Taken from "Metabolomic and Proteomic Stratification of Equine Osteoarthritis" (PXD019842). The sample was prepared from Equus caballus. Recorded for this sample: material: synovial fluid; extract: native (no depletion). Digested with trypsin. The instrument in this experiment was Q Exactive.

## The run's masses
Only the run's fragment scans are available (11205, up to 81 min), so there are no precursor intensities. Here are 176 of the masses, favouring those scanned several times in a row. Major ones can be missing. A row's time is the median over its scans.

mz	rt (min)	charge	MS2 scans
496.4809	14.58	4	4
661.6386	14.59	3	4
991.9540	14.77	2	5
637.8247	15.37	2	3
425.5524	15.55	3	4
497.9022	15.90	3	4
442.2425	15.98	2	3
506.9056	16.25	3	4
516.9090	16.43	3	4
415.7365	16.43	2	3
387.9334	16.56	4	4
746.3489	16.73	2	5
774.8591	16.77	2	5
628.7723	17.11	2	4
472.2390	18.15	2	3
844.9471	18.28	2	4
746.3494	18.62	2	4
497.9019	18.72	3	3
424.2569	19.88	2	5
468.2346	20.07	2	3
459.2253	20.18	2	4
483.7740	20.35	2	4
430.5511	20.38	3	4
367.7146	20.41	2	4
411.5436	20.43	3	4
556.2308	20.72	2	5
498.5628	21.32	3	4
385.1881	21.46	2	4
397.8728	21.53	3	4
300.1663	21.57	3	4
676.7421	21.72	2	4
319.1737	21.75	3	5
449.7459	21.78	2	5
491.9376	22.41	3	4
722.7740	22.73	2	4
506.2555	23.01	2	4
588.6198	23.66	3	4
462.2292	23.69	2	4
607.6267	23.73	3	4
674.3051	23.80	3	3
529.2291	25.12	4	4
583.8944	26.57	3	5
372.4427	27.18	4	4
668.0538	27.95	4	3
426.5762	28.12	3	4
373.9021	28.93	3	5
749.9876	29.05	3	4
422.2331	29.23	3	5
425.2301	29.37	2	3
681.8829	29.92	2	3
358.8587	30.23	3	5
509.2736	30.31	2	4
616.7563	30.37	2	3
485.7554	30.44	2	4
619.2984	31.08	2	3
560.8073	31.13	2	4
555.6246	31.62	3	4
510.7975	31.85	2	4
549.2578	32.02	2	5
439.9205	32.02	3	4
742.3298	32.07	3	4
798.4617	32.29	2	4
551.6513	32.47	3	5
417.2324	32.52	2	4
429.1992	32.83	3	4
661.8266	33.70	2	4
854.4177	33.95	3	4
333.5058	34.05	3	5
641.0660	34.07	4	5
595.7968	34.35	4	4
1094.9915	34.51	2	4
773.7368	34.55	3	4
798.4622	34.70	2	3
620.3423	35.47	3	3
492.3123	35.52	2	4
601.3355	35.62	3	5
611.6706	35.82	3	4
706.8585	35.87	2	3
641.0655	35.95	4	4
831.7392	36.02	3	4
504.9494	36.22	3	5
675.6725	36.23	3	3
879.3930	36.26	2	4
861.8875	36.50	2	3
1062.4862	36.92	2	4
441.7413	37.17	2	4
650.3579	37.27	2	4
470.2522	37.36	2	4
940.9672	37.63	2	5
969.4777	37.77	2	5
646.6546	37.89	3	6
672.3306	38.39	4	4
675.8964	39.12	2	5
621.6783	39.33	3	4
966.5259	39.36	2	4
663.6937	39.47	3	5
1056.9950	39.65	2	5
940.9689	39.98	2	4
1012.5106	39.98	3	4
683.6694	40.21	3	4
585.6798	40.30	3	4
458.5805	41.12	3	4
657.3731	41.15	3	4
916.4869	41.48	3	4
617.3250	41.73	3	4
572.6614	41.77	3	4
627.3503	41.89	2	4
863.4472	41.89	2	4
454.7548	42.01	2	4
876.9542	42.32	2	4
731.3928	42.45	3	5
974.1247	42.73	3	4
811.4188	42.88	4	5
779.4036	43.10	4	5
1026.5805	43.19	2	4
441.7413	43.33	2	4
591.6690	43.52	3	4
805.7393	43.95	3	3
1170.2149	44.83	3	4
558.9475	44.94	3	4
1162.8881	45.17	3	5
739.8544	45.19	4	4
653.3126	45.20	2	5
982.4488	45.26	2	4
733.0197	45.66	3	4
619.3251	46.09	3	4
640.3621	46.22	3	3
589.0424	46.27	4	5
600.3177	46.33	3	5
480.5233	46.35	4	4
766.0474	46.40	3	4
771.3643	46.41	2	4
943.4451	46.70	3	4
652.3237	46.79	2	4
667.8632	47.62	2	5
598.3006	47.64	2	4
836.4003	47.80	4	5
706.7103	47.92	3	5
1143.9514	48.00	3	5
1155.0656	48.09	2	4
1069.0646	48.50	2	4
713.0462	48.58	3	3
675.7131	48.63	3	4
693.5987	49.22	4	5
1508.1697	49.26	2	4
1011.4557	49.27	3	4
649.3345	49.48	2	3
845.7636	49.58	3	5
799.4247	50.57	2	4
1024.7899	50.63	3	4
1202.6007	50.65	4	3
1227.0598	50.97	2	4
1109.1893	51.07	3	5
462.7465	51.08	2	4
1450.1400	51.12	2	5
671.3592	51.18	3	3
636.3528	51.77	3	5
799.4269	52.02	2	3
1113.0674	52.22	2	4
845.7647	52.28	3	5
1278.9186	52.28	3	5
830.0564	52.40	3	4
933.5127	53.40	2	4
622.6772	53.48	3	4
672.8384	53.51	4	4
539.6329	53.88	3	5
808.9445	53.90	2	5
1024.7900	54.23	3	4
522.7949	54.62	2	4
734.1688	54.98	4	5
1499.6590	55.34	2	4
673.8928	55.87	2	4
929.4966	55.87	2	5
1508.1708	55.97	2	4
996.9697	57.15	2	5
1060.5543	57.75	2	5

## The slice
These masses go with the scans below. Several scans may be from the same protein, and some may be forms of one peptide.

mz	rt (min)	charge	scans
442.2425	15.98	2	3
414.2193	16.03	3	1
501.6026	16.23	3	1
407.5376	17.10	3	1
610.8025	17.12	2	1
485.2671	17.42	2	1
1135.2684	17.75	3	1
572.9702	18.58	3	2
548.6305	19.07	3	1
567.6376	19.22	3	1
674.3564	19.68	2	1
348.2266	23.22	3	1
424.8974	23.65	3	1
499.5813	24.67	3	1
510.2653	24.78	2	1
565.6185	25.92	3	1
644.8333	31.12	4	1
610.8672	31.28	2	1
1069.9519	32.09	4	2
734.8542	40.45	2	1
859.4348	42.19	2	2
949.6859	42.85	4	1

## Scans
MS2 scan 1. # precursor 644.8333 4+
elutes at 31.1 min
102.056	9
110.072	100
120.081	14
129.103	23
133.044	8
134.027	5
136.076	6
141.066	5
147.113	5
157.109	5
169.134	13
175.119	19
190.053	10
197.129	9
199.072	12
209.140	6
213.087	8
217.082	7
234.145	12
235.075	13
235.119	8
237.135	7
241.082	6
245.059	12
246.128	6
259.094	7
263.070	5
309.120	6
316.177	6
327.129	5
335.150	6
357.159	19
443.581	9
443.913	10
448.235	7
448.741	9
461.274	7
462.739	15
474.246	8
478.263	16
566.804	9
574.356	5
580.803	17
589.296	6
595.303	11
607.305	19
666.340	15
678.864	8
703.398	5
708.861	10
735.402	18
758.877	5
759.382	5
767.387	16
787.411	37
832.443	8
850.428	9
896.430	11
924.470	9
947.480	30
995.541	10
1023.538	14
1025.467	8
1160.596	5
Peak annotations: y(1)+ +R at 175.119 | y(4)+ +TTT at 478.263 | y(5)+ +E at 607.305 | y(6)+ +K at 735.402 | y(7)+ +D at 850.428 | y(8)+ +P at 947.480 | y(8)++ at 474.246 | y(12)++ at 708.861 | b(7)+ at 787.411 | b(8)+ +H at 924.470 | b(8)++ at 462.739 | b(9)+ +V at 1023.538 | b(10)+ +H at 1160.596 | b(10)++ at 580.803 | b(12)++ +PV at 678.864 | b(13)++ +C[Carbamidomethyl] at 758.877 | y(1)-H2O+ at 157.109 | y(5)-H2O+ at 589.296 | b(2)-NH3+ at 237.135 | a(9)+ at 995.541 | int PV-CO at 169.134 | int PV at 197.129 | int PD at 213.087 | int HP at 235.119 | int PVC[Carbamidomethyl] at 357.159 | immonium E at 102.056 | immonium H at 110.072 | immonium F at 120.081 | immonium C(cam) at 133.044 | b(13)++ iso1 at 759.382
Top candidate: RPIAFSDHVHPVC[Carbamidomethyl]LPDKETTTR, 99%
Source protein: Prothrombin (F2, F7BFJ1)

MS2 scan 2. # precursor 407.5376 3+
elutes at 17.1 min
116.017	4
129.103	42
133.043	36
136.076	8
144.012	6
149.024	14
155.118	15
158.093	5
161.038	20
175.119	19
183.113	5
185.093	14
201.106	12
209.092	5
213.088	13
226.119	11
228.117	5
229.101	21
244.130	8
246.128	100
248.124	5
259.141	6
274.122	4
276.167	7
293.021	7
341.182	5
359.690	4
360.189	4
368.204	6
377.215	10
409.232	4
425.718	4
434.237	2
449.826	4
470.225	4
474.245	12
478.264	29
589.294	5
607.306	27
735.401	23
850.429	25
Relative to scan 1, this peptide measures about 1355.71 Da lighter. Shared peaks include scan 1's y(1)+, y(4)+, y(5)+, y(6)+, y(7)+ and y(8)++.
Peak annotations: y(1)+ +R at 175.119 | y(2)+ +T at 276.167 | y(3)+ +T at 377.215 | y(4)+ +T at 478.264 | y(5)+ +E at 607.306 | y(6)+ +K at 735.401 | y(6)++ at 368.204 | y(7)+ +D at 850.429 | y(7)++ at 425.718 | y(8)++ +P at 474.245 | b(2)+ +C[Carbamidomethyl]L at 274.122 | y(1)-NH3+ at 158.093 | y(2)-NH3+ at 259.141 | y(3)-NH3+ at 360.189 | y(5)-H2O+ at 589.294 | y(6)-NH3++ at 359.690 | a(1)+ at 133.043 | a(2)+ at 246.128 | int PD-CO at 185.093 | int PD at 213.088 | int DK at 244.130 | int PDK at 341.182 | int PDKE at 470.225
Top candidate: C[Carbamidomethyl]LPDKETTTR, 99%
Source protein: Prothrombin (F2, F7BFJ1)

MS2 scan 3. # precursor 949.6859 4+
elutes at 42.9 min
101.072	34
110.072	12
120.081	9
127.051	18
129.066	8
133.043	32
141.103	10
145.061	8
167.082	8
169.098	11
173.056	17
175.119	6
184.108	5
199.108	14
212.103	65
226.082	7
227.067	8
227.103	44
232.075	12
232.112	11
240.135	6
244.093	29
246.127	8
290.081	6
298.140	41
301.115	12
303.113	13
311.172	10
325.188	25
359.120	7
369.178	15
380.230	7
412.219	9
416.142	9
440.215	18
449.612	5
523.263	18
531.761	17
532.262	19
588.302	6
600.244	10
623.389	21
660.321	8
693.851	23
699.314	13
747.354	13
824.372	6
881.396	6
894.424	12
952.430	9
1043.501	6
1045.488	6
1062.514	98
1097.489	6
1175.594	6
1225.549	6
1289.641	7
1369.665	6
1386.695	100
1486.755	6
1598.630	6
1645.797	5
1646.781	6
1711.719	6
Peak annotations: y(1)+ +R at 175.119 | y(5)+ at 523.263 | y(6)+ +H at 660.321 | y(7)+ +S at 747.354 | y(8)+ +F at 894.424 | y(10)+ +PA at 1062.514 | y(10)++ at 531.761 | y(11)+ +L at 1175.594 | y(11)++ at 588.302 | y(12)+ +N at 1289.641 | y(13)+ +P at 1386.695 | y(13)++ at 693.851 | y(15)+ +C[Carbamidomethyl]V at 1645.797 | b(2)+ +GD at 173.056 | b(3)+ +Q at 301.115 | b(4)+ +D at 416.142 | b(15)+ at 1598.630 | b(16)+ +L at 1711.719 | y(10)-NH3+ at 1045.488 | y(13)-NH3+ at 1369.665 | a(2)+ at 145.061 | int AG at 129.066 | int PA-CO at 141.103 | int PA at 169.098 | int PN-CO at 184.108 | int PE-CO at 199.108 | int PN at 212.103 | int PE at 227.103 | int AC[Carbamidomethyl] at 232.075 | int DQ at 244.093 | int C[Carbamidomethyl]E at 290.081 | int PEA at 298.140 | int AAC[Carbamidomethyl] at 303.113 | int VPN at 311.172 | int PNL at 325.188 | int DQD at 359.120 | int PEAA at 369.178 | int PEAAA at 440.215 | int PEAAAC[Carbamidomethyl] at 600.244 | immonium Q at 101.072 | immonium H at 110.072 | immonium F at 120.081 | immonium C(cam) at 133.043 | y(10)++ iso1 at 532.262
Top candidate: GDQDAGAC[Carbamidomethyl]EVNHLAC[Carbamidomethyl]LPEAAAC[Carbamidomethyl]VPNLPAFSHGGFSR, 90%
Source protein: Amine oxidase (G6PC1, F7DLT3)

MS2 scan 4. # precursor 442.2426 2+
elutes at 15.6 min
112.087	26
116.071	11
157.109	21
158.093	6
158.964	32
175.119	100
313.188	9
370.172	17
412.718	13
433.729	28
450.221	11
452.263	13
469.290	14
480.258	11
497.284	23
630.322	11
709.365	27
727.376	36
Peak annotations: y(1)+ +R at 175.119 | y(6)+ at 630.322 | y(7)+ +P at 727.376 | b(5)+ at 497.284 | b(7)+ +PD at 709.365 | y(1)-H2O+ at 157.109 | y(1)-NH3+ at 158.093 | y(3)-NH3+ at 370.172 | b(5)-NH3+ at 480.258 | a(5)+ at 469.290 | p-NH3++ at 433.729 | immonium R-NH3 at 112.087
Top candidate: RPSGVPDR, 99%
Source protein: a variant or close relative of Immmunoglobulin lambda light chain variable region (IGL, A0A0A1E981)

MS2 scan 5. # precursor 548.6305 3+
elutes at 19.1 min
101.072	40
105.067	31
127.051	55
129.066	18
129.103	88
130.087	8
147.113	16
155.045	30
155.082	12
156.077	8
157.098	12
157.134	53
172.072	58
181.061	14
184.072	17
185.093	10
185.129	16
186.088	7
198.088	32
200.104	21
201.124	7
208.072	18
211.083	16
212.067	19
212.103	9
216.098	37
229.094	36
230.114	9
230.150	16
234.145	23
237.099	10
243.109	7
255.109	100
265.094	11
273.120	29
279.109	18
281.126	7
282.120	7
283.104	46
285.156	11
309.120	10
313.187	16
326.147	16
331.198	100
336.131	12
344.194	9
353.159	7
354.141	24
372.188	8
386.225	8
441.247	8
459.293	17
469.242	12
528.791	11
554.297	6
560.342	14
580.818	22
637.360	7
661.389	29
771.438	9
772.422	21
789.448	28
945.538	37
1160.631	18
Peak annotations: y(1)+ +K at 147.113 | y(2)+ +S at 234.145 | y(3)+ +P at 331.198 | y(4)+ +K at 459.293 | y(4)++ at 230.150 | y(5)+ +T at 560.342 | y(6)+ +T at 661.389 | y(7)+ +Q at 789.448 | y(9)+ +GV at 945.538 | y(11)+ +SQ at 1160.631 | y(11)++ at 580.818 | y(12)++ +I at 637.360 | b(2)+ +GN at 172.072 | b(3)+ +G at 229.094 | y(1)-H2O+ at 129.103 | y(1)-NH3+ at 130.087 | y(3)-H2O+ at 313.187 | y(3)-H2O++ at 157.098 | y(7)-H2O+ at 771.438 | y(7)-NH3+ at 772.422 | y(7)-H2O++ at 386.225 | y(10)-NH3++ at 528.791 | b(2)-NH3+ at 155.045 | b(3)-H2O+ at 211.083 | b(3)-NH3+ at 212.067 | b(4)-H2O+ at 282.120 | b(4)-NH3+ at 283.104 | b(5)-H2O+ at 353.159 | b(5)-NH3+ at 354.141 | int GA at 129.066 | int AI-CO at 157.134 | int PS at 185.093 | int AI at 185.129 | int QG at 186.088 | int SQ-H2O at 198.088 | int GAA at 200.104 | int IS at 201.124 | int QT-H2O at 212.103 | int SQ at 216.098 | int QT at 230.114 | int NGA at 243.109 | int SQG-H2O at 255.109 | int SQG at 273.120 | int QGV at 285.156 | int SQGV at 372.188 | immonium Q at 101.072
Top candidate: GNGAAISQGVQTTKPSK, 99%
Source protein: a variant or close relative of Immmunoglobulin lambda light chain variable region (IGL, A0A0A1E981)

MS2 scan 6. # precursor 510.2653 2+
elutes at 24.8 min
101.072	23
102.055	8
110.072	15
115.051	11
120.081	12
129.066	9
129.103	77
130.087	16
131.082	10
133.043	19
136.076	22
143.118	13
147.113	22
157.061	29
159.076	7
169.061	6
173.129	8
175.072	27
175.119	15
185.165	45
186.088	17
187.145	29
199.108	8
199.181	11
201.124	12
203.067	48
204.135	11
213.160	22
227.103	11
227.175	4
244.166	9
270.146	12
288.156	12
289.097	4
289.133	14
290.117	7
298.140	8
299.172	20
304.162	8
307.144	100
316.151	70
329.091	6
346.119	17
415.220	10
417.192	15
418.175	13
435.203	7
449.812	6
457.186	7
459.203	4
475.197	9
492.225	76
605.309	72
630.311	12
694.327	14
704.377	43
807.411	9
Peak annotations: y(1)+ +K at 147.113 | y(2)+ +C[Carbamidomethyl] at 307.144 | y(3)+ +Q at 435.203 | y(4)+ +G at 492.225 | y(5)+ +I at 605.309 | y(6)+ +V at 704.377 | b(2)+ +SD at 203.067 | b(3)+ +I at 316.151 | b(4)+ +V at 415.220 | y(1)-H2O+ at 129.103 | y(1)-NH3+ at 130.087 | y(2)-H2O+ at 289.133 | y(2)-NH3+ at 290.117 | y(3)-H2O+ at 417.192 | y(3)-NH3+ at 418.175 | y(4)-NH3+ at 475.197 | b(3)-H2O+ at 298.140 | a(2)+ at 175.072 | a(3)+ at 288.156 | int IV-CO at 185.165 | int GQ at 186.088 | int IV at 213.160 | int QC[Carbamidomethyl] at 289.097 | int IGQ at 299.172 | int GQC[Carbamidomethyl] at 346.119 | int IGQC[Carbamidomethyl] at 459.203 | immonium Q at 101.072 | immonium C(cam) at 133.043
Top candidate: SDIVIGQC[Carbamidomethyl]K, 99%
Source protein: Histidine-rich glycoprotein (hrg, A0A915VF08)

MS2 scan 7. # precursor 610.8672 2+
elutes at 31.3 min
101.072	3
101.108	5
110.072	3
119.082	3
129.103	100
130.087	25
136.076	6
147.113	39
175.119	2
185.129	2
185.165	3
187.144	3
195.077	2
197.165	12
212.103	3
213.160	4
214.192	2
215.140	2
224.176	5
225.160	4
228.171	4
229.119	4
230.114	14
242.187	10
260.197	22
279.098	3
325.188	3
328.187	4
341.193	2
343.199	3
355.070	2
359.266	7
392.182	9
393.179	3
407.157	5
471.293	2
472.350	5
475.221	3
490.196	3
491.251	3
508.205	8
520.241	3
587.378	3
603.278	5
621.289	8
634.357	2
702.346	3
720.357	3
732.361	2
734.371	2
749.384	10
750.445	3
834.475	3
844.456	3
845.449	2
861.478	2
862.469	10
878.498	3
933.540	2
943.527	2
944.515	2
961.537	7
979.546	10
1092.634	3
Peak annotations: y(1)+ +K at 147.113 | y(2)+ +I at 260.197 | y(3)+ +V at 359.266 | y(4)+ +L at 472.350 | y(5)+ +D at 587.378 | y(6)+ +Y at 750.445 | y(7)+ +Q at 878.498 | y(8)+ +T at 979.546 | y(9)+ +L at 1092.634 | b(2)+ +KL at 242.187 | b(4)+ +TQ at 471.293 | b(5)+ +Y at 634.357 | b(6)+ +D at 749.384 | b(7)+ +L at 862.469 | b(8)+ +V at 961.537 | y(1)-H2O+ at 129.103 | y(1)-NH3+ at 130.087 | y(7)-NH3+ at 861.478 | b(2)-H2O+ at 224.176 | b(2)-NH3+ at 225.160 | b(6)-NH3+ at 732.361 | b(7)-H2O+ at 844.456 | b(7)-NH3+ at 845.449 | b(8)-H2O+ at 943.527 | b(8)-NH3+ at 944.515 | a(1)+ at 101.108 | a(2)+ at 214.192 | a(7)+ at 834.475 | a(8)+ at 933.540 | int LV-CO at 185.165 | int LT-CO at 187.144 | int TQ-H2O at 212.103 | int LV at 213.160 | int LT at 215.140 | int DL at 229.119 | int TQ at 230.114 | int YD at 279.098 | int LTQ-H2O at 325.188 | int DLV at 328.187 | int LTQ at 343.199 | int YDL at 392.182 | int TQY at 393.179 | int QYD at 407.157 | int YDLV at 491.251 | int TQYD at 508.205 | int QYDL at 520.241 | immonium Q at 101.072 | immonium Y at 136.076
Top candidate: KLTQYDLVIK, 99%
Source protein: Inter-alpha-trypsin inhibitor heavy chain H1 (ITIH1, A0A9L0S1S1)

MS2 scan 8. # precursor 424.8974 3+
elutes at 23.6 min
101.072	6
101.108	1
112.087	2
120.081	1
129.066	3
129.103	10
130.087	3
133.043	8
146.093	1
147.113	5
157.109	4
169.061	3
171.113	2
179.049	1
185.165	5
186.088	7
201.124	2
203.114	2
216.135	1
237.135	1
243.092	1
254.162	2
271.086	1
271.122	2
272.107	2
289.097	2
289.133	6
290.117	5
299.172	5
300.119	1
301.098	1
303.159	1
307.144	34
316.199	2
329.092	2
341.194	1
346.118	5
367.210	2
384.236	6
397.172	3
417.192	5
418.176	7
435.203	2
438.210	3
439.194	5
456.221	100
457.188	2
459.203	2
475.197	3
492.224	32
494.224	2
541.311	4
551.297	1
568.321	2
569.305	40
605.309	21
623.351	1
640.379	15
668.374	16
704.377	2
Compared with scan 6, the neutral mass is about 253.15 Da heavier. The peaks in common include scan 6's y(1)+, y(2)+, y(3)+, y(4)+, y(5)+ and y(6)+. Moved by the same mass: scan 6's b(2)+ to 456.221 (b(4)+ here), b(3)+ to 569.305 (b(5)+ here), b(4)+ to 668.374 (b(6)+ here).
Peak annotations: y(1)+ +K at 147.113 | y(2)+ +C[Carbamidomethyl] at 307.144 | y(3)+ +Q at 435.203 | y(4)+ +G at 492.224 | y(5)+ +I at 605.309 | y(5)++ at 303.159 | y(6)+ +V at 704.377 | b(2)+ +RP at 254.162 | b(3)+ +S at 341.194 | b(4)+ +D at 456.221 | b(5)+ +I at 569.305 | b(6)+ +V at 668.374 | y(1)-H2O+ at 129.103 | y(1)-NH3+ at 130.087 | y(2)-H2O+ at 289.133 | y(2)-NH3+ at 290.117 | y(3)-H2O+ at 417.192 | y(3)-NH3+ at 418.176 | y(4)-NH3+ at 475.197 | b(2)-NH3+ at 237.135 | b(4)-H2O+ at 438.210 | b(4)-NH3+ at 439.194 | b(5)-H2O+ at 551.297 | a(5)+ at 541.311 | a(6)+ at 640.379 | int IG at 171.113 | int GQ at 186.088 | int QC[Carbamidomethyl] at 289.097 | int IGQ at 299.172 | int PSD at 300.119 | int GQC[Carbamidomethyl] at 346.118 | int IGQC[Carbamidomethyl] at 459.203 | immonium Q at 101.072 | immonium K at 101.108 | immonium R-NH3 at 112.087 | immonium C(cam) at 133.043
Top candidate: RPSDIVIGQC[Carbamidomethyl]K, 99%
Source protein: Histidine-rich glycoprotein (hrg, A0A915VF08)

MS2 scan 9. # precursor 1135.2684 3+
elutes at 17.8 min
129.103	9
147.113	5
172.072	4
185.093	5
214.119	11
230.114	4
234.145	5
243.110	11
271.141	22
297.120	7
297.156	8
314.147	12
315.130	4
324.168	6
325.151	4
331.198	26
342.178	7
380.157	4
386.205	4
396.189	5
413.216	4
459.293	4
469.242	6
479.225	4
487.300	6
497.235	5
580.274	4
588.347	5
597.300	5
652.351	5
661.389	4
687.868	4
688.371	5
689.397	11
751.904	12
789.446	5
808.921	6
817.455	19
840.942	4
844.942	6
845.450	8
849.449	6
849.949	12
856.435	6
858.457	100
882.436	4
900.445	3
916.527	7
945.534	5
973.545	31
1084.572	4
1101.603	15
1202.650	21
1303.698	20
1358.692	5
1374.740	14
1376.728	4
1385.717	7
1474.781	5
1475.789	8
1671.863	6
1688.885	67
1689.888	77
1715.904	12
Peak annotations: y(1)+ +K at 147.113 | y(2)+ +S at 234.145 | y(3)+ +P at 331.198 | y(4)+ +R at 487.300 | y(5)+ +T at 588.347 | y(6)+ +T at 689.397 | y(7)+ +Q at 817.455 | y(8)+ +V at 916.527 | y(9)+ +G at 973.545 | y(10)+ +Q at 1101.603 | y(11)+ +T at 1202.650 | y(1)-H2O+ at 129.103 | y(10)-NH3+ at 1084.572 | int NGA at 243.110 | int VNG at 271.141 | int NGAA at 314.147 | int VNGA at 342.178 | int TQGV at 386.205 | int QGVQ at 413.216
Top candidate: LISDFSPSDLTVSWKVNGAAITQGVQTTRPSK, 90%
Source protein: a variant or close relative of Immmunoglobulin lambda light chain variable region (IGL, A0A0A1E981)

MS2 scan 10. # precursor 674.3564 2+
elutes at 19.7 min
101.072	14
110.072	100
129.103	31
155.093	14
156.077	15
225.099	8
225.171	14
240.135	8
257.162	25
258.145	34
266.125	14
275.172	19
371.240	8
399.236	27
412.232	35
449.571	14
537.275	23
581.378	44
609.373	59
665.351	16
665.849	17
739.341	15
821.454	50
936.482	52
Peak annotations: y(2)+ +QK at 275.172 | y(3)+ +H at 412.232 | y(6)+ +PDN[Deamidated] at 739.341 | b(3)+ +RIE at 399.236 | b(5)+ +PI at 609.373 | b(7)+ +PD at 821.454 | b(8)+ +N[Deamidated] at 936.482 | b(9)++ +H at 537.275 | y(1)-H2O+ at 129.103 | y(2)-H2O+ at 257.162 | y(2)-NH3+ at 258.145 | a(3)+ at 371.240 | a(5)+ at 581.378 | p-H2O++ at 665.351 | p-NH3++ at 665.849 | int HQ at 266.125 | immonium Q at 101.072 | immonium H at 110.072
Top candidate: RIEPIPDN[Deamidated]HQK, 99%
Source protein: Immunoglobulin heavy constant mu (IGHM, A0A3Q2I9S7) (or a close relative)

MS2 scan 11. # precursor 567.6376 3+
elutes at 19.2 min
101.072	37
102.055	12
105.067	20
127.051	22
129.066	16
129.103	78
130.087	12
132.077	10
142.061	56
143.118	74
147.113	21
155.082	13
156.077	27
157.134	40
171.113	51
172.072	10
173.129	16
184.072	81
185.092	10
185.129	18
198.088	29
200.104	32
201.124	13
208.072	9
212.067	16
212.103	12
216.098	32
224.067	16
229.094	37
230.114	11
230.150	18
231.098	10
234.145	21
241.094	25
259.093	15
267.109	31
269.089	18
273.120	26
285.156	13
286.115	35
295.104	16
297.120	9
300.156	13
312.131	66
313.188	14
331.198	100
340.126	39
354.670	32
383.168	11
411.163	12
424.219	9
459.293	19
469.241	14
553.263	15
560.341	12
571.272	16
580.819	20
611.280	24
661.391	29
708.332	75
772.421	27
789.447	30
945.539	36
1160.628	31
Peak annotations: y(1)+ +K at 147.113 | y(2)+ +S at 234.145 | y(3)+ +P at 331.198 | y(4)+ +K at 459.293 | y(4)++ at 230.150 | y(5)+ +T at 560.341 | y(6)+ +T at 661.391 | y(7)+ +Q at 789.447 | y(9)+ +GV at 945.539 | y(11)+ +SQ at 1160.628 | y(11)++ at 580.819 | b(2)+ +[Carbamidomethyl]-GN at 229.094 | b(3)+ +G at 286.115 | y(1)-H2O+ at 129.103 | y(1)-NH3+ at 130.087 | y(3)-H2O+ at 313.188 | y(7)-NH3+ at 772.421 | b(2)-NH3+ at 212.067 | b(3)-NH3+ at 269.089 | b(4)-NH3+ at 340.126 | b(5)-NH3+ at 411.163 | b(7)-NH3+ at 611.280 | int GAA at 200.104 | int SQG at 273.120 | int QGV at 285.156 | immonium Q at 101.072
Top candidate: [Carbamidomethyl]-GNGAAISQGVQTTKPSK, 45%
Source protein: a variant or close relative of Immmunoglobulin lambda light chain variable region (IGL, A0A0A1E981), if the peptide is right

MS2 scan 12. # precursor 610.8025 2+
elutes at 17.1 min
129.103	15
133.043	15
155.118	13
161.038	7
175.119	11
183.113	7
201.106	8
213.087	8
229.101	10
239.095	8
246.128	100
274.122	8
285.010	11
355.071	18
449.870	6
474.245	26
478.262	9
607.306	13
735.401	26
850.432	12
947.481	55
Same neutral mass as scan 2, in a different charge state and at about the same time. Shared peaks include that scan's b(2)+, y(1)+, y(4)+, y(5)+, y(6)+, y(7)+ and y(8)++.
Peak annotations: y(1)+ +R at 175.119 | y(4)+ +TTT at 478.262 | y(5)+ +E at 607.306 | y(6)+ +K at 735.401 | y(7)+ +D at 850.432 | y(8)+ +P at 947.481 | y(8)++ at 474.245 | b(2)+ +C[Carbamidomethyl]L at 274.122 | a(1)+ at 133.043 | a(2)+ at 246.128 | int PD at 213.087
Top candidate: C[Carbamidomethyl]LPDKETTTR, 99%
Source protein: Prothrombin (F2, F7BFJ1)

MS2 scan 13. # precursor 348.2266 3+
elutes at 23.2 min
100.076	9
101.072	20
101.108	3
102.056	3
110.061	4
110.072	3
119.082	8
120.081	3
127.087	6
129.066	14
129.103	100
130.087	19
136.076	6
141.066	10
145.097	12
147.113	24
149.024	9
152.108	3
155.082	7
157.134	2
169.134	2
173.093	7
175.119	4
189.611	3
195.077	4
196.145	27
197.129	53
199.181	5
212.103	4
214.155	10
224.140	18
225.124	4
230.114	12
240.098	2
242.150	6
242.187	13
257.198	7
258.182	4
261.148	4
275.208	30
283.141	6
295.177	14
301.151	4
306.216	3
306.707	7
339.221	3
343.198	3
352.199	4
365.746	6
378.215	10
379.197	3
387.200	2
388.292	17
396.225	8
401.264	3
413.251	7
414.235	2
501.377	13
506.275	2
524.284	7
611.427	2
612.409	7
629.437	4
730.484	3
Peak annotations: y(1)+ +K at 147.113 | y(2)+ +K at 275.208 | y(3)+ +I at 388.292 | y(4)+ +I at 501.377 | y(5)+ +Q at 629.437 | y(6)+ +T at 730.484 | y(6)++ at 365.746 | y(7)++ +A at 401.264 | b(2)+ +QL at 242.150 | b(4)+ +AT at 414.235 | y(1)-H2O+ at 129.103 | y(1)-NH3+ at 130.087 | y(2)-H2O+ at 257.198 | y(2)-NH3+ at 258.182 | y(5)-NH3+ at 612.409 | y(5)-NH3++ at 306.707 | b(2)-H2O+ at 224.140 | b(2)-NH3+ at 225.124 | b(3)-H2O+ at 295.177 | b(4)-H2O+ at 396.225 | b(5)-H2O+ at 524.284 | a(1)+ at 101.072 | a(2)+ at 214.155 | int ATQ-H2O at 283.141 | int ATQ at 301.151 | int TQI at 343.198 | immonium K at 101.108
Top candidate: QLATQIIKK, 99%
Source protein: Inter-alpha-trypsin inhibitor heavy chain H1 (ITIH1, A0A9L0S1S1)

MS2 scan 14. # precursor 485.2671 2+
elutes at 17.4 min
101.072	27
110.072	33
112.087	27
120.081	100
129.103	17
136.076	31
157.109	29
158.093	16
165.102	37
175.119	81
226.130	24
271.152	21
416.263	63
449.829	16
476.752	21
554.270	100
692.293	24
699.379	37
Peak annotations: y(1)+ +R at 175.119 | y(3)+ +LQ at 416.263 | y(6)+ +PAD at 699.379 | b(2)+ +RN at 271.152 | b(5)+ +PAD at 554.270 | y(1)-H2O+ at 157.109 | y(1)-NH3+ at 158.093 | p-NH3++ at 476.752 | immonium Q at 101.072 | immonium R-NH3 at 112.087
Top candidate: RNPADLQR, 90%
Source protein: EGF-containing fibulin-like extracellular matrix protein 1 (EFEMP1, F6PVG3)

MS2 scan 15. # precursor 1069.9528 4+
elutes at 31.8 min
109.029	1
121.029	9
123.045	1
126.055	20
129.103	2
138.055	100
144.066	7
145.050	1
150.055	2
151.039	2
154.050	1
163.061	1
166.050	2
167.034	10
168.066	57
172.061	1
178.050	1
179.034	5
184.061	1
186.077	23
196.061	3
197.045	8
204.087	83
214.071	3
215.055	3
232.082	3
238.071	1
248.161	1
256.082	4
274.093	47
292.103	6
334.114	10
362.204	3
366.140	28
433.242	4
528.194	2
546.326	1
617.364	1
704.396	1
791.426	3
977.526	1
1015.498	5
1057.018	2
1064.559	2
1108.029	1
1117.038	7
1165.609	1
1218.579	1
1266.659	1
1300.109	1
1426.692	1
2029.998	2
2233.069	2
Peak annotations: y(2)+ +TK at 248.161 | y(3)+ +N at 362.204 | y(4)+ +A at 433.242 | y(5)+ +L at 546.326 | y(6)+ +A at 617.364 | y(7)+ +S at 704.396 | y(8)+ +S at 791.426 | y(10)+ +SV at 977.526 | y(11)+ +S at 1064.559 | y(12)+ +T at 1165.609 | y(13)+ +T at 1266.659 | y(14)+ +C[Carbamidomethyl] at 1426.692 | y(1)-H2O+ at 129.103 | HexNAc fragment at 138.055 | HexNAc fragment at 144.066 | HexNAc-2H2O at 168.066 | HexNAc-H2O at 186.077 | HexNAc at 204.087 | NeuAc-H2O at 274.093 | NeuAc at 292.103 | HexHexNAc at 366.140 | Hex2HexNAc at 528.194 | Y0++ at 1015.498 | Y1++ at 1117.038 | Y2++ at 1218.579 | Y0+ at 2029.998 | Y1+ at 2233.069
Top candidate: VKDFN[Glycan:HexNAc5Hex4NeuAc2]C[Carbamidomethyl]TTSSVSSALANTK via the M+1 peak, 90%
Source protein: Histidine-rich glycoprotein (hrg, A0A915VF08)

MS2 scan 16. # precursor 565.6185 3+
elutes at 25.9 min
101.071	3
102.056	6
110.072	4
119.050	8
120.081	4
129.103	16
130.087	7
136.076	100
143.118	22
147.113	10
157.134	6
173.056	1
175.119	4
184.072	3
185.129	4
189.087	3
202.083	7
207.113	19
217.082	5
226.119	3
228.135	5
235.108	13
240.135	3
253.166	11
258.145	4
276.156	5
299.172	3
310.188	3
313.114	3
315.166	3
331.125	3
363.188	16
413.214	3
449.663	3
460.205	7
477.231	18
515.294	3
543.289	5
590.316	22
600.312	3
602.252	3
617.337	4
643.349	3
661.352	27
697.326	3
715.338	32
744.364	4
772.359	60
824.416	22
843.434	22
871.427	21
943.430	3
Peak annotations: y(1)+ +K at 147.113 | y(2)+ +E at 276.156 | y(3)+ +S at 363.188 | y(4)+ +N at 477.231 | y(5)+ +L at 590.316 | y(6)+ +A at 661.352 | y(7)+ +Y at 824.416 | b(4)+ at 543.289 | b(5)+ +G at 600.312 | b(6)+ +D at 715.338 | b(7)+ +G at 772.359 | b(8)+ +V at 871.427 | y(1)-H2O+ at 129.103 | y(1)-NH3+ at 130.087 | y(2)-H2O+ at 258.145 | y(4)-NH3+ at 460.205 | b(2)-NH3+ at 310.188 | b(6)-H2O+ at 697.326 | a(1)+ at 143.118 | a(4)+ at 515.294 | a(7)+ at 744.364 | a(8)+ at 843.434 | int AL-CO at 157.134 | int GD at 173.056 | int NS-H2O at 184.072 | int AL at 185.129 | int SE-CO at 189.087 | int NS at 202.083 | int YA-CO at 207.113 | int SE at 217.082 | int LN at 228.135 | int YA at 235.108 | int ALN at 299.172 | int NSE-H2O at 313.114 | int LNS at 315.166 | int NSE at 331.125 | immonium E at 102.056 | immonium Y at 136.076
Top candidate: [Carbamidomethyl]-LRSEGDGVYALNSEK, 70%
Source protein: Haptoglobin (LOC100067869, F6XWM5), if the peptide is right

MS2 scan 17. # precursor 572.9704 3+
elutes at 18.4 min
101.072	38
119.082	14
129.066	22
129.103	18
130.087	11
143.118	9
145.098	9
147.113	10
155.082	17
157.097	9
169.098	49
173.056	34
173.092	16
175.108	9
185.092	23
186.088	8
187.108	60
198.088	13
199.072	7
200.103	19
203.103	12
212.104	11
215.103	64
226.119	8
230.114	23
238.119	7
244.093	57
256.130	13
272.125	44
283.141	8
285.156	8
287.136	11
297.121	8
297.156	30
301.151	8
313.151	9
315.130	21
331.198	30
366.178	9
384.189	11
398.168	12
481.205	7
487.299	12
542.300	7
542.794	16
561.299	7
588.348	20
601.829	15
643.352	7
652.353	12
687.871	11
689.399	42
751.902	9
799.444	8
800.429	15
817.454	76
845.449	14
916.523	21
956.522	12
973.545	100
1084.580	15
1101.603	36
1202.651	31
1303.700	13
Peak annotations: y(1)+ +K at 147.113 | y(3)+ +PS at 331.198 | y(4)+ +R at 487.299 | y(5)+ +T at 588.348 | y(6)+ +T at 689.399 | y(7)+ +Q at 817.454 | y(8)+ +V at 916.523 | y(9)+ +G at 973.545 | y(10)+ +Q at 1101.603 | y(11)+ +T at 1202.651 | y(11)++ at 601.829 | y(12)+ +T at 1303.700 | y(12)++ at 652.353 | y(13)++ +A at 687.871 | y(15)++ +GA at 751.902 | b(2)+ +VN[Deamidated] at 215.103 | b(3)+ +G at 272.125 | y(1)-H2O+ at 129.103 | y(1)-NH3+ at 130.087 | y(3)-H2O++ at 157.097 | y(7)-H2O+ at 799.444 | y(7)-NH3+ at 800.429 | y(9)-NH3+ at 956.522 | y(10)-NH3+ at 1084.580 | y(10)-H2O++ at 542.300 | y(10)-NH3++ at 542.794 | y(12)-H2O++ at 643.352 | a(2)+ at 187.108 | int GA at 129.066 | int AT-CO at 145.098 | int AT-H2O at 155.082 | int N[Deamidated]G at 173.056 | int AT at 173.092 | int TT-CO at 175.108 | int PS at 185.092 | int QG at 186.088 | int GAA at 200.103 | int TT at 203.103 | int TQ-H2O at 212.104 | int TQ at 230.114 | int N[Deamidated]GA at 244.093 | int QGV at 285.156 | int TQG at 287.136 | int GAAT at 301.151 | int N[Deamidated]GAA at 315.130 | immonium Q at 101.072
Top candidate: VN[Deamidated]GAATTQGVQTTRPSK, 95%
Source protein: a variant or close relative of Immmunoglobulin lambda light chain variable region (IGL, A0A0A1E981)

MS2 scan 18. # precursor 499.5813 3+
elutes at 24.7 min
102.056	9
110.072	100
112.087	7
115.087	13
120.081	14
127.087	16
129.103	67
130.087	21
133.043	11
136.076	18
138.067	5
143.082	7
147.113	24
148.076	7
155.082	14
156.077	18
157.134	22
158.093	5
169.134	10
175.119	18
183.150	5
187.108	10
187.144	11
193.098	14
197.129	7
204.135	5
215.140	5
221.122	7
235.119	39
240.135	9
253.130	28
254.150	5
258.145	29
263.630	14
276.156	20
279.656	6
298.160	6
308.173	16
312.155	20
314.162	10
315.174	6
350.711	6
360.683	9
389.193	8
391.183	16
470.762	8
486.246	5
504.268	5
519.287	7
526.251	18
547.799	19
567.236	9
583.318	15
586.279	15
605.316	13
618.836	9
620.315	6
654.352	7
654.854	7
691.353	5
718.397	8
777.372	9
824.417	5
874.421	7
Peak annotations: y(1)+ +H at 156.077 | y(2)+ +P at 253.130 | y(5)+ +GPC[Carbamidomethyl] at 567.236 | y(7)+ +PL at 777.372 | y(7)++ at 389.193 | y(8)+ +P at 874.421 | y(9)++ +P at 486.246 | b(2)+ +HP at 235.119 | b(5)+ +PHG at 526.251 | b(5)++ at 263.630 | b(6)++ +P at 312.155 | b(7)++ +P at 360.683 | y(1)-H2O+ at 138.067 | b(3)-H2O+ at 314.162 | immonium H at 110.072 | immonium C(cam) at 133.043
Top candidate: HPPHGPPPLGPC[Carbamidomethyl]PH, 99%
Source protein: Histidine-rich glycoprotein (hrg, A0A915VF08)

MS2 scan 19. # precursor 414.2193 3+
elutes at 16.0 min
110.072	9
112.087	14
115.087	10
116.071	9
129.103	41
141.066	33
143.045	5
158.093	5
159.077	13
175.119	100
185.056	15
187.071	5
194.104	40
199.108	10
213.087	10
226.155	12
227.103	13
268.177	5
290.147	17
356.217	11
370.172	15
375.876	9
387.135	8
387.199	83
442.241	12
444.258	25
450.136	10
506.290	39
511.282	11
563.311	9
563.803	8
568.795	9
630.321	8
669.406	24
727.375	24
Compared with scan 4, this peptide measures about 357.17 Da heavier. The peaks in common include that scan's y(1)+, y(6)+ and y(7)+.
Peak annotations: y(1)+ +R at 175.119 | y(2)+ +D at 290.147 | y(3)+ +P at 387.199 | y(3)++ at 194.104 | y(6)+ +SGV at 630.321 | y(7)+ +P at 727.375 | y(8)++ +R at 442.241 | y(9)++ +K at 506.290 | y(10)++ +N at 563.311 | y(10)+++ at 375.876 | y(1)-NH3+ at 158.093 | y(3)-NH3+ at 370.172 | int PD at 213.087 | immonium R-NH3 at 112.087
Top candidate: DNKRPSGVPDR, 99%
Source protein: a variant or close relative of Immmunoglobulin lambda light chain variable region (IGL, A0A0A1E981)

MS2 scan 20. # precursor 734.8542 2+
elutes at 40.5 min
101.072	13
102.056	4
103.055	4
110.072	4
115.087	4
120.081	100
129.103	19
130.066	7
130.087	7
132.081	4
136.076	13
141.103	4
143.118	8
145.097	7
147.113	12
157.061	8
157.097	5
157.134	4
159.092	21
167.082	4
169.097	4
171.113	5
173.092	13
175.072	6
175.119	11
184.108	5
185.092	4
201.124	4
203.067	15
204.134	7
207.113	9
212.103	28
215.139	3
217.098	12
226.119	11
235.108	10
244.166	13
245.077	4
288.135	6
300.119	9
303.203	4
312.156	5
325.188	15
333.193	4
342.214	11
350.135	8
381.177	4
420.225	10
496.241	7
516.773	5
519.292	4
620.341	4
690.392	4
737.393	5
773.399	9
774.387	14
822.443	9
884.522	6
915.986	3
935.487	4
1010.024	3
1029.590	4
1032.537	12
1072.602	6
Peak annotations: y(1)+ +K at 147.113 | y(2)+ +W at 333.193 | y(3)+ +S at 420.225 | y(4)+ +V at 519.292 | y(5)+ +T at 620.341 | y(8)+ +SDL at 935.487 | y(9)+ +P at 1032.537 | y(9)++ at 516.773 | b(2)+ +SD at 203.067 | b(3)+ +F at 350.135 | y(1)-H2O+ at 129.103 | y(1)-NH3+ at 130.087 | a(2)+ at 175.072 | int PSD at 300.119 | immonium F at 120.081 | immonium W at 159.092
Top candidate: SDFSPSDLTVSWK, 99%
Source protein: Immmunoglobulin lambda light chain variable region (IGL, A0A0A1E981)

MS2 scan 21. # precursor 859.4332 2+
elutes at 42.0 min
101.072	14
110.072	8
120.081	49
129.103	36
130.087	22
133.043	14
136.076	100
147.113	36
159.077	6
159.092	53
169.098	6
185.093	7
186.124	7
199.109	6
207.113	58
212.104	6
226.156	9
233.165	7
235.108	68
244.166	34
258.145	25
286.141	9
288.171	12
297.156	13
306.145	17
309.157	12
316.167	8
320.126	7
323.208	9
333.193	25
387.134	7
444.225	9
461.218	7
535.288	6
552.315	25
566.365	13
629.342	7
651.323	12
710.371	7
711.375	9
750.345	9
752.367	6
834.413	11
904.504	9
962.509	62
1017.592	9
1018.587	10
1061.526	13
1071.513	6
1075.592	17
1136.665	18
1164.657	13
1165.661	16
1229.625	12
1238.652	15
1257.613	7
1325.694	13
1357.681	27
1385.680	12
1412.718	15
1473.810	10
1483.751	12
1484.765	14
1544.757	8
Peak annotations: y(1)+ +K at 147.113 | y(2)+ +W at 333.193 | y(8)+ at 962.509 | y(9)+ +L at 1075.592 | y(10)+ +Y at 1238.652 | y(11)+ +S at 1325.694 | y(12)+ +S at 1412.718 | y(13)+ +A at 1483.751 | b(2)+ +YA at 235.108 | b(3)+ +A at 306.145 | b(12)+ at 1257.613 | b(13)+ +Q at 1385.680 | y(1)-H2O+ at 129.103 | y(1)-NH3+ at 130.087 | y(2)-NH3+ at 316.167 | y(3)-NH3+ at 444.225 | a(2)+ at 207.113 | a(13)+ at 1357.681 | int AS at 159.077 | immonium Q at 101.072 | immonium Y at 136.076 | immonium W at 159.092 | y(13)+ iso1 at 1484.765
Top candidate: YAASSYLSLTP[Oxidation]SQWK, 35%
Source protein: Immmunoglobulin lambda light chain variable region (IGL, A0A0A1E981), if the peptide is right

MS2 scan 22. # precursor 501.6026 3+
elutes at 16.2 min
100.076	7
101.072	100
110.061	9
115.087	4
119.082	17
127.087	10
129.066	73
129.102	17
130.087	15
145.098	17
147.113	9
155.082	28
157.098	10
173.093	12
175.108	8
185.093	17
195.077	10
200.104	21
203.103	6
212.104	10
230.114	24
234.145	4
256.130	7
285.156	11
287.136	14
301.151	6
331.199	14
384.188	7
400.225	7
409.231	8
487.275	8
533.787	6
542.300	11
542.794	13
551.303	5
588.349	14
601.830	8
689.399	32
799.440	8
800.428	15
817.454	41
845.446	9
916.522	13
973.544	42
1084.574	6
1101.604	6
Relative to scan 17, the neutral mass is about 214.10 Da lighter. Recurring here: that scan's y(3)+, y(5)+, y(6)+, y(7)+, y(8)+, y(9)+, y(10)+ and y(11)++.
Peak annotations: y(1)+ +K at 147.113 | y(2)+ +S at 234.145 | y(3)+ +P at 331.199 | y(5)+ +TR at 588.349 | y(6)+ +T at 689.399 | y(7)+ +Q at 817.454 | y(7)++ at 409.231 | y(8)+ +V at 916.522 | y(9)+ +G at 973.544 | y(9)++ at 487.275 | y(10)+ +Q at 1101.604 | y(10)++ at 551.303 | y(11)++ +T at 601.830 | b(2)+ +GA at 129.066 | b(3)+ +A at 200.104 | b(4)+ +T at 301.151 | y(1)-H2O+ at 129.102 | y(1)-NH3+ at 130.087 | y(3)-H2O++ at 157.098 | y(7)-H2O+ at 799.440 | y(7)-NH3+ at 800.428 | y(7)-H2O++ at 400.225 | y(10)-NH3+ at 1084.574 | y(10)-H2O++ at 542.300 | y(10)-NH3++ at 542.794 | b(5)-H2O+ at 384.188 | a(2)+ at 101.072 | int AT-CO at 145.098 | int AT-H2O at 155.082 | int AT at 173.093 | int TT-CO at 175.108 | int PS at 185.093 | int TT at 203.103 | int TQ-H2O at 212.104 | int TQ at 230.114 | int QGV at 285.156 | int TQG at 287.136
Top candidate: GAATTQGVQTTRPSK, 99%
Source protein: a variant or close relative of Immmunoglobulin lambda light chain variable region (IGL, A0A0A1E981)

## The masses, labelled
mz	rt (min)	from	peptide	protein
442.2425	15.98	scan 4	RPSGVPDR	a variant or close relative of IGL
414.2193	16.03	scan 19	DNKRPSGVPDR	a variant or close relative of IGL
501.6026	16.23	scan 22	GAATTQGVQTTRPSK	a variant or close relative of IGL
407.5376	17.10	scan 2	C[Carbamidomethyl]LPDKETTTR	Prothrombin (F7BFJ1)
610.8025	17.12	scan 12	C[Carbamidomethyl]LPDKETTTR	Prothrombin (F7BFJ1)
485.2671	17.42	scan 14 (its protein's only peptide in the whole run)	RNPADLQR	EFEMP1 (rests on one peptide)
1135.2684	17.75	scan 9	LISDFSPSDLTVSWKVNGAAITQGVQTTRPSK	a variant or close relative of IGL
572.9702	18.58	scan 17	VN[Deamidated]GAATTQGVQTTRPSK	a variant or close relative of IGL
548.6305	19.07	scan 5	GNGAAISQGVQTTKPSK	a variant or close relative of IGL
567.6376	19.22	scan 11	[Carbamidomethyl]-GNGAAISQGVQTTKPSK (only a guess)	a variant or close relative of IGL, if the peptide is right
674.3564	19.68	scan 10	RIEPIPDN[Deamidated]HQK	IGHM (or a close relative)
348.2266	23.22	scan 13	QLATQIIKK	ITIH1
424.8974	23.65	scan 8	RPSDIVIGQC[Carbamidomethyl]K	hrg
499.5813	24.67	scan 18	HPPHGPPPLGPC[Carbamidomethyl]PH	hrg
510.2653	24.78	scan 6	SDIVIGQC[Carbamidomethyl]K	hrg
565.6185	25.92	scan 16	[Carbamidomethyl]-LRSEGDGVYALNSEK (uncertain)	Haptoglobin (F6XWM5), if the peptide is right
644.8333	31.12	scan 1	RPIAFSDHVHPVC[Carbamidomethyl]LPDKETTTR	Prothrombin (F7BFJ1)
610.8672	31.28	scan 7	KLTQYDLVIK	ITIH1
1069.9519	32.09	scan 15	VKDFN[Glycan:HexNAc5Hex4NeuAc2]C[Carbamidomethyl]TTSSVSSALANTK via the M+1 peak	hrg
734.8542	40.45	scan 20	SDFSPSDLTVSWK	IGL
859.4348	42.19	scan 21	YAASSYLSLTP[Oxidation]SQWK (only a guess)	IGL, if the peptide is right
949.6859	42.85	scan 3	GDQDAGAC[Carbamidomethyl]EVNHLAC[Carbamidomethyl]LPEAAAC[Carbamidomethyl]VPNLPAFSHGGFSR	G6PC1

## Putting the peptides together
- Scans 1, 2 and 12: 2 peptides of Prothrombin (F2, F7BFJ1). These scans cover residues 470-491 of its 622 residues.
- Scans 4, 5, 9, 17, 19, 20 and 22: 7 peptides of Immmunoglobulin lambda light chain variable region (IGL, A0A0A1E981) or of its close relatives. Scans 11 and 21 may belong here too.
- Scans 6, 8, 15 and 18: 4 peptides of Histidine-rich glycoprotein (hrg, A0A915VF08). These scans cover residues 99-109, 124-142 and 295-308 of its 509 residues.
- Scans 7 and 13: 2 peptides of Inter-alpha-trypsin inhibitor heavy chain H1 (ITIH1, A0A9L0S1S1). These scans cover residues 170-179 and 214-222 of its 908 residues.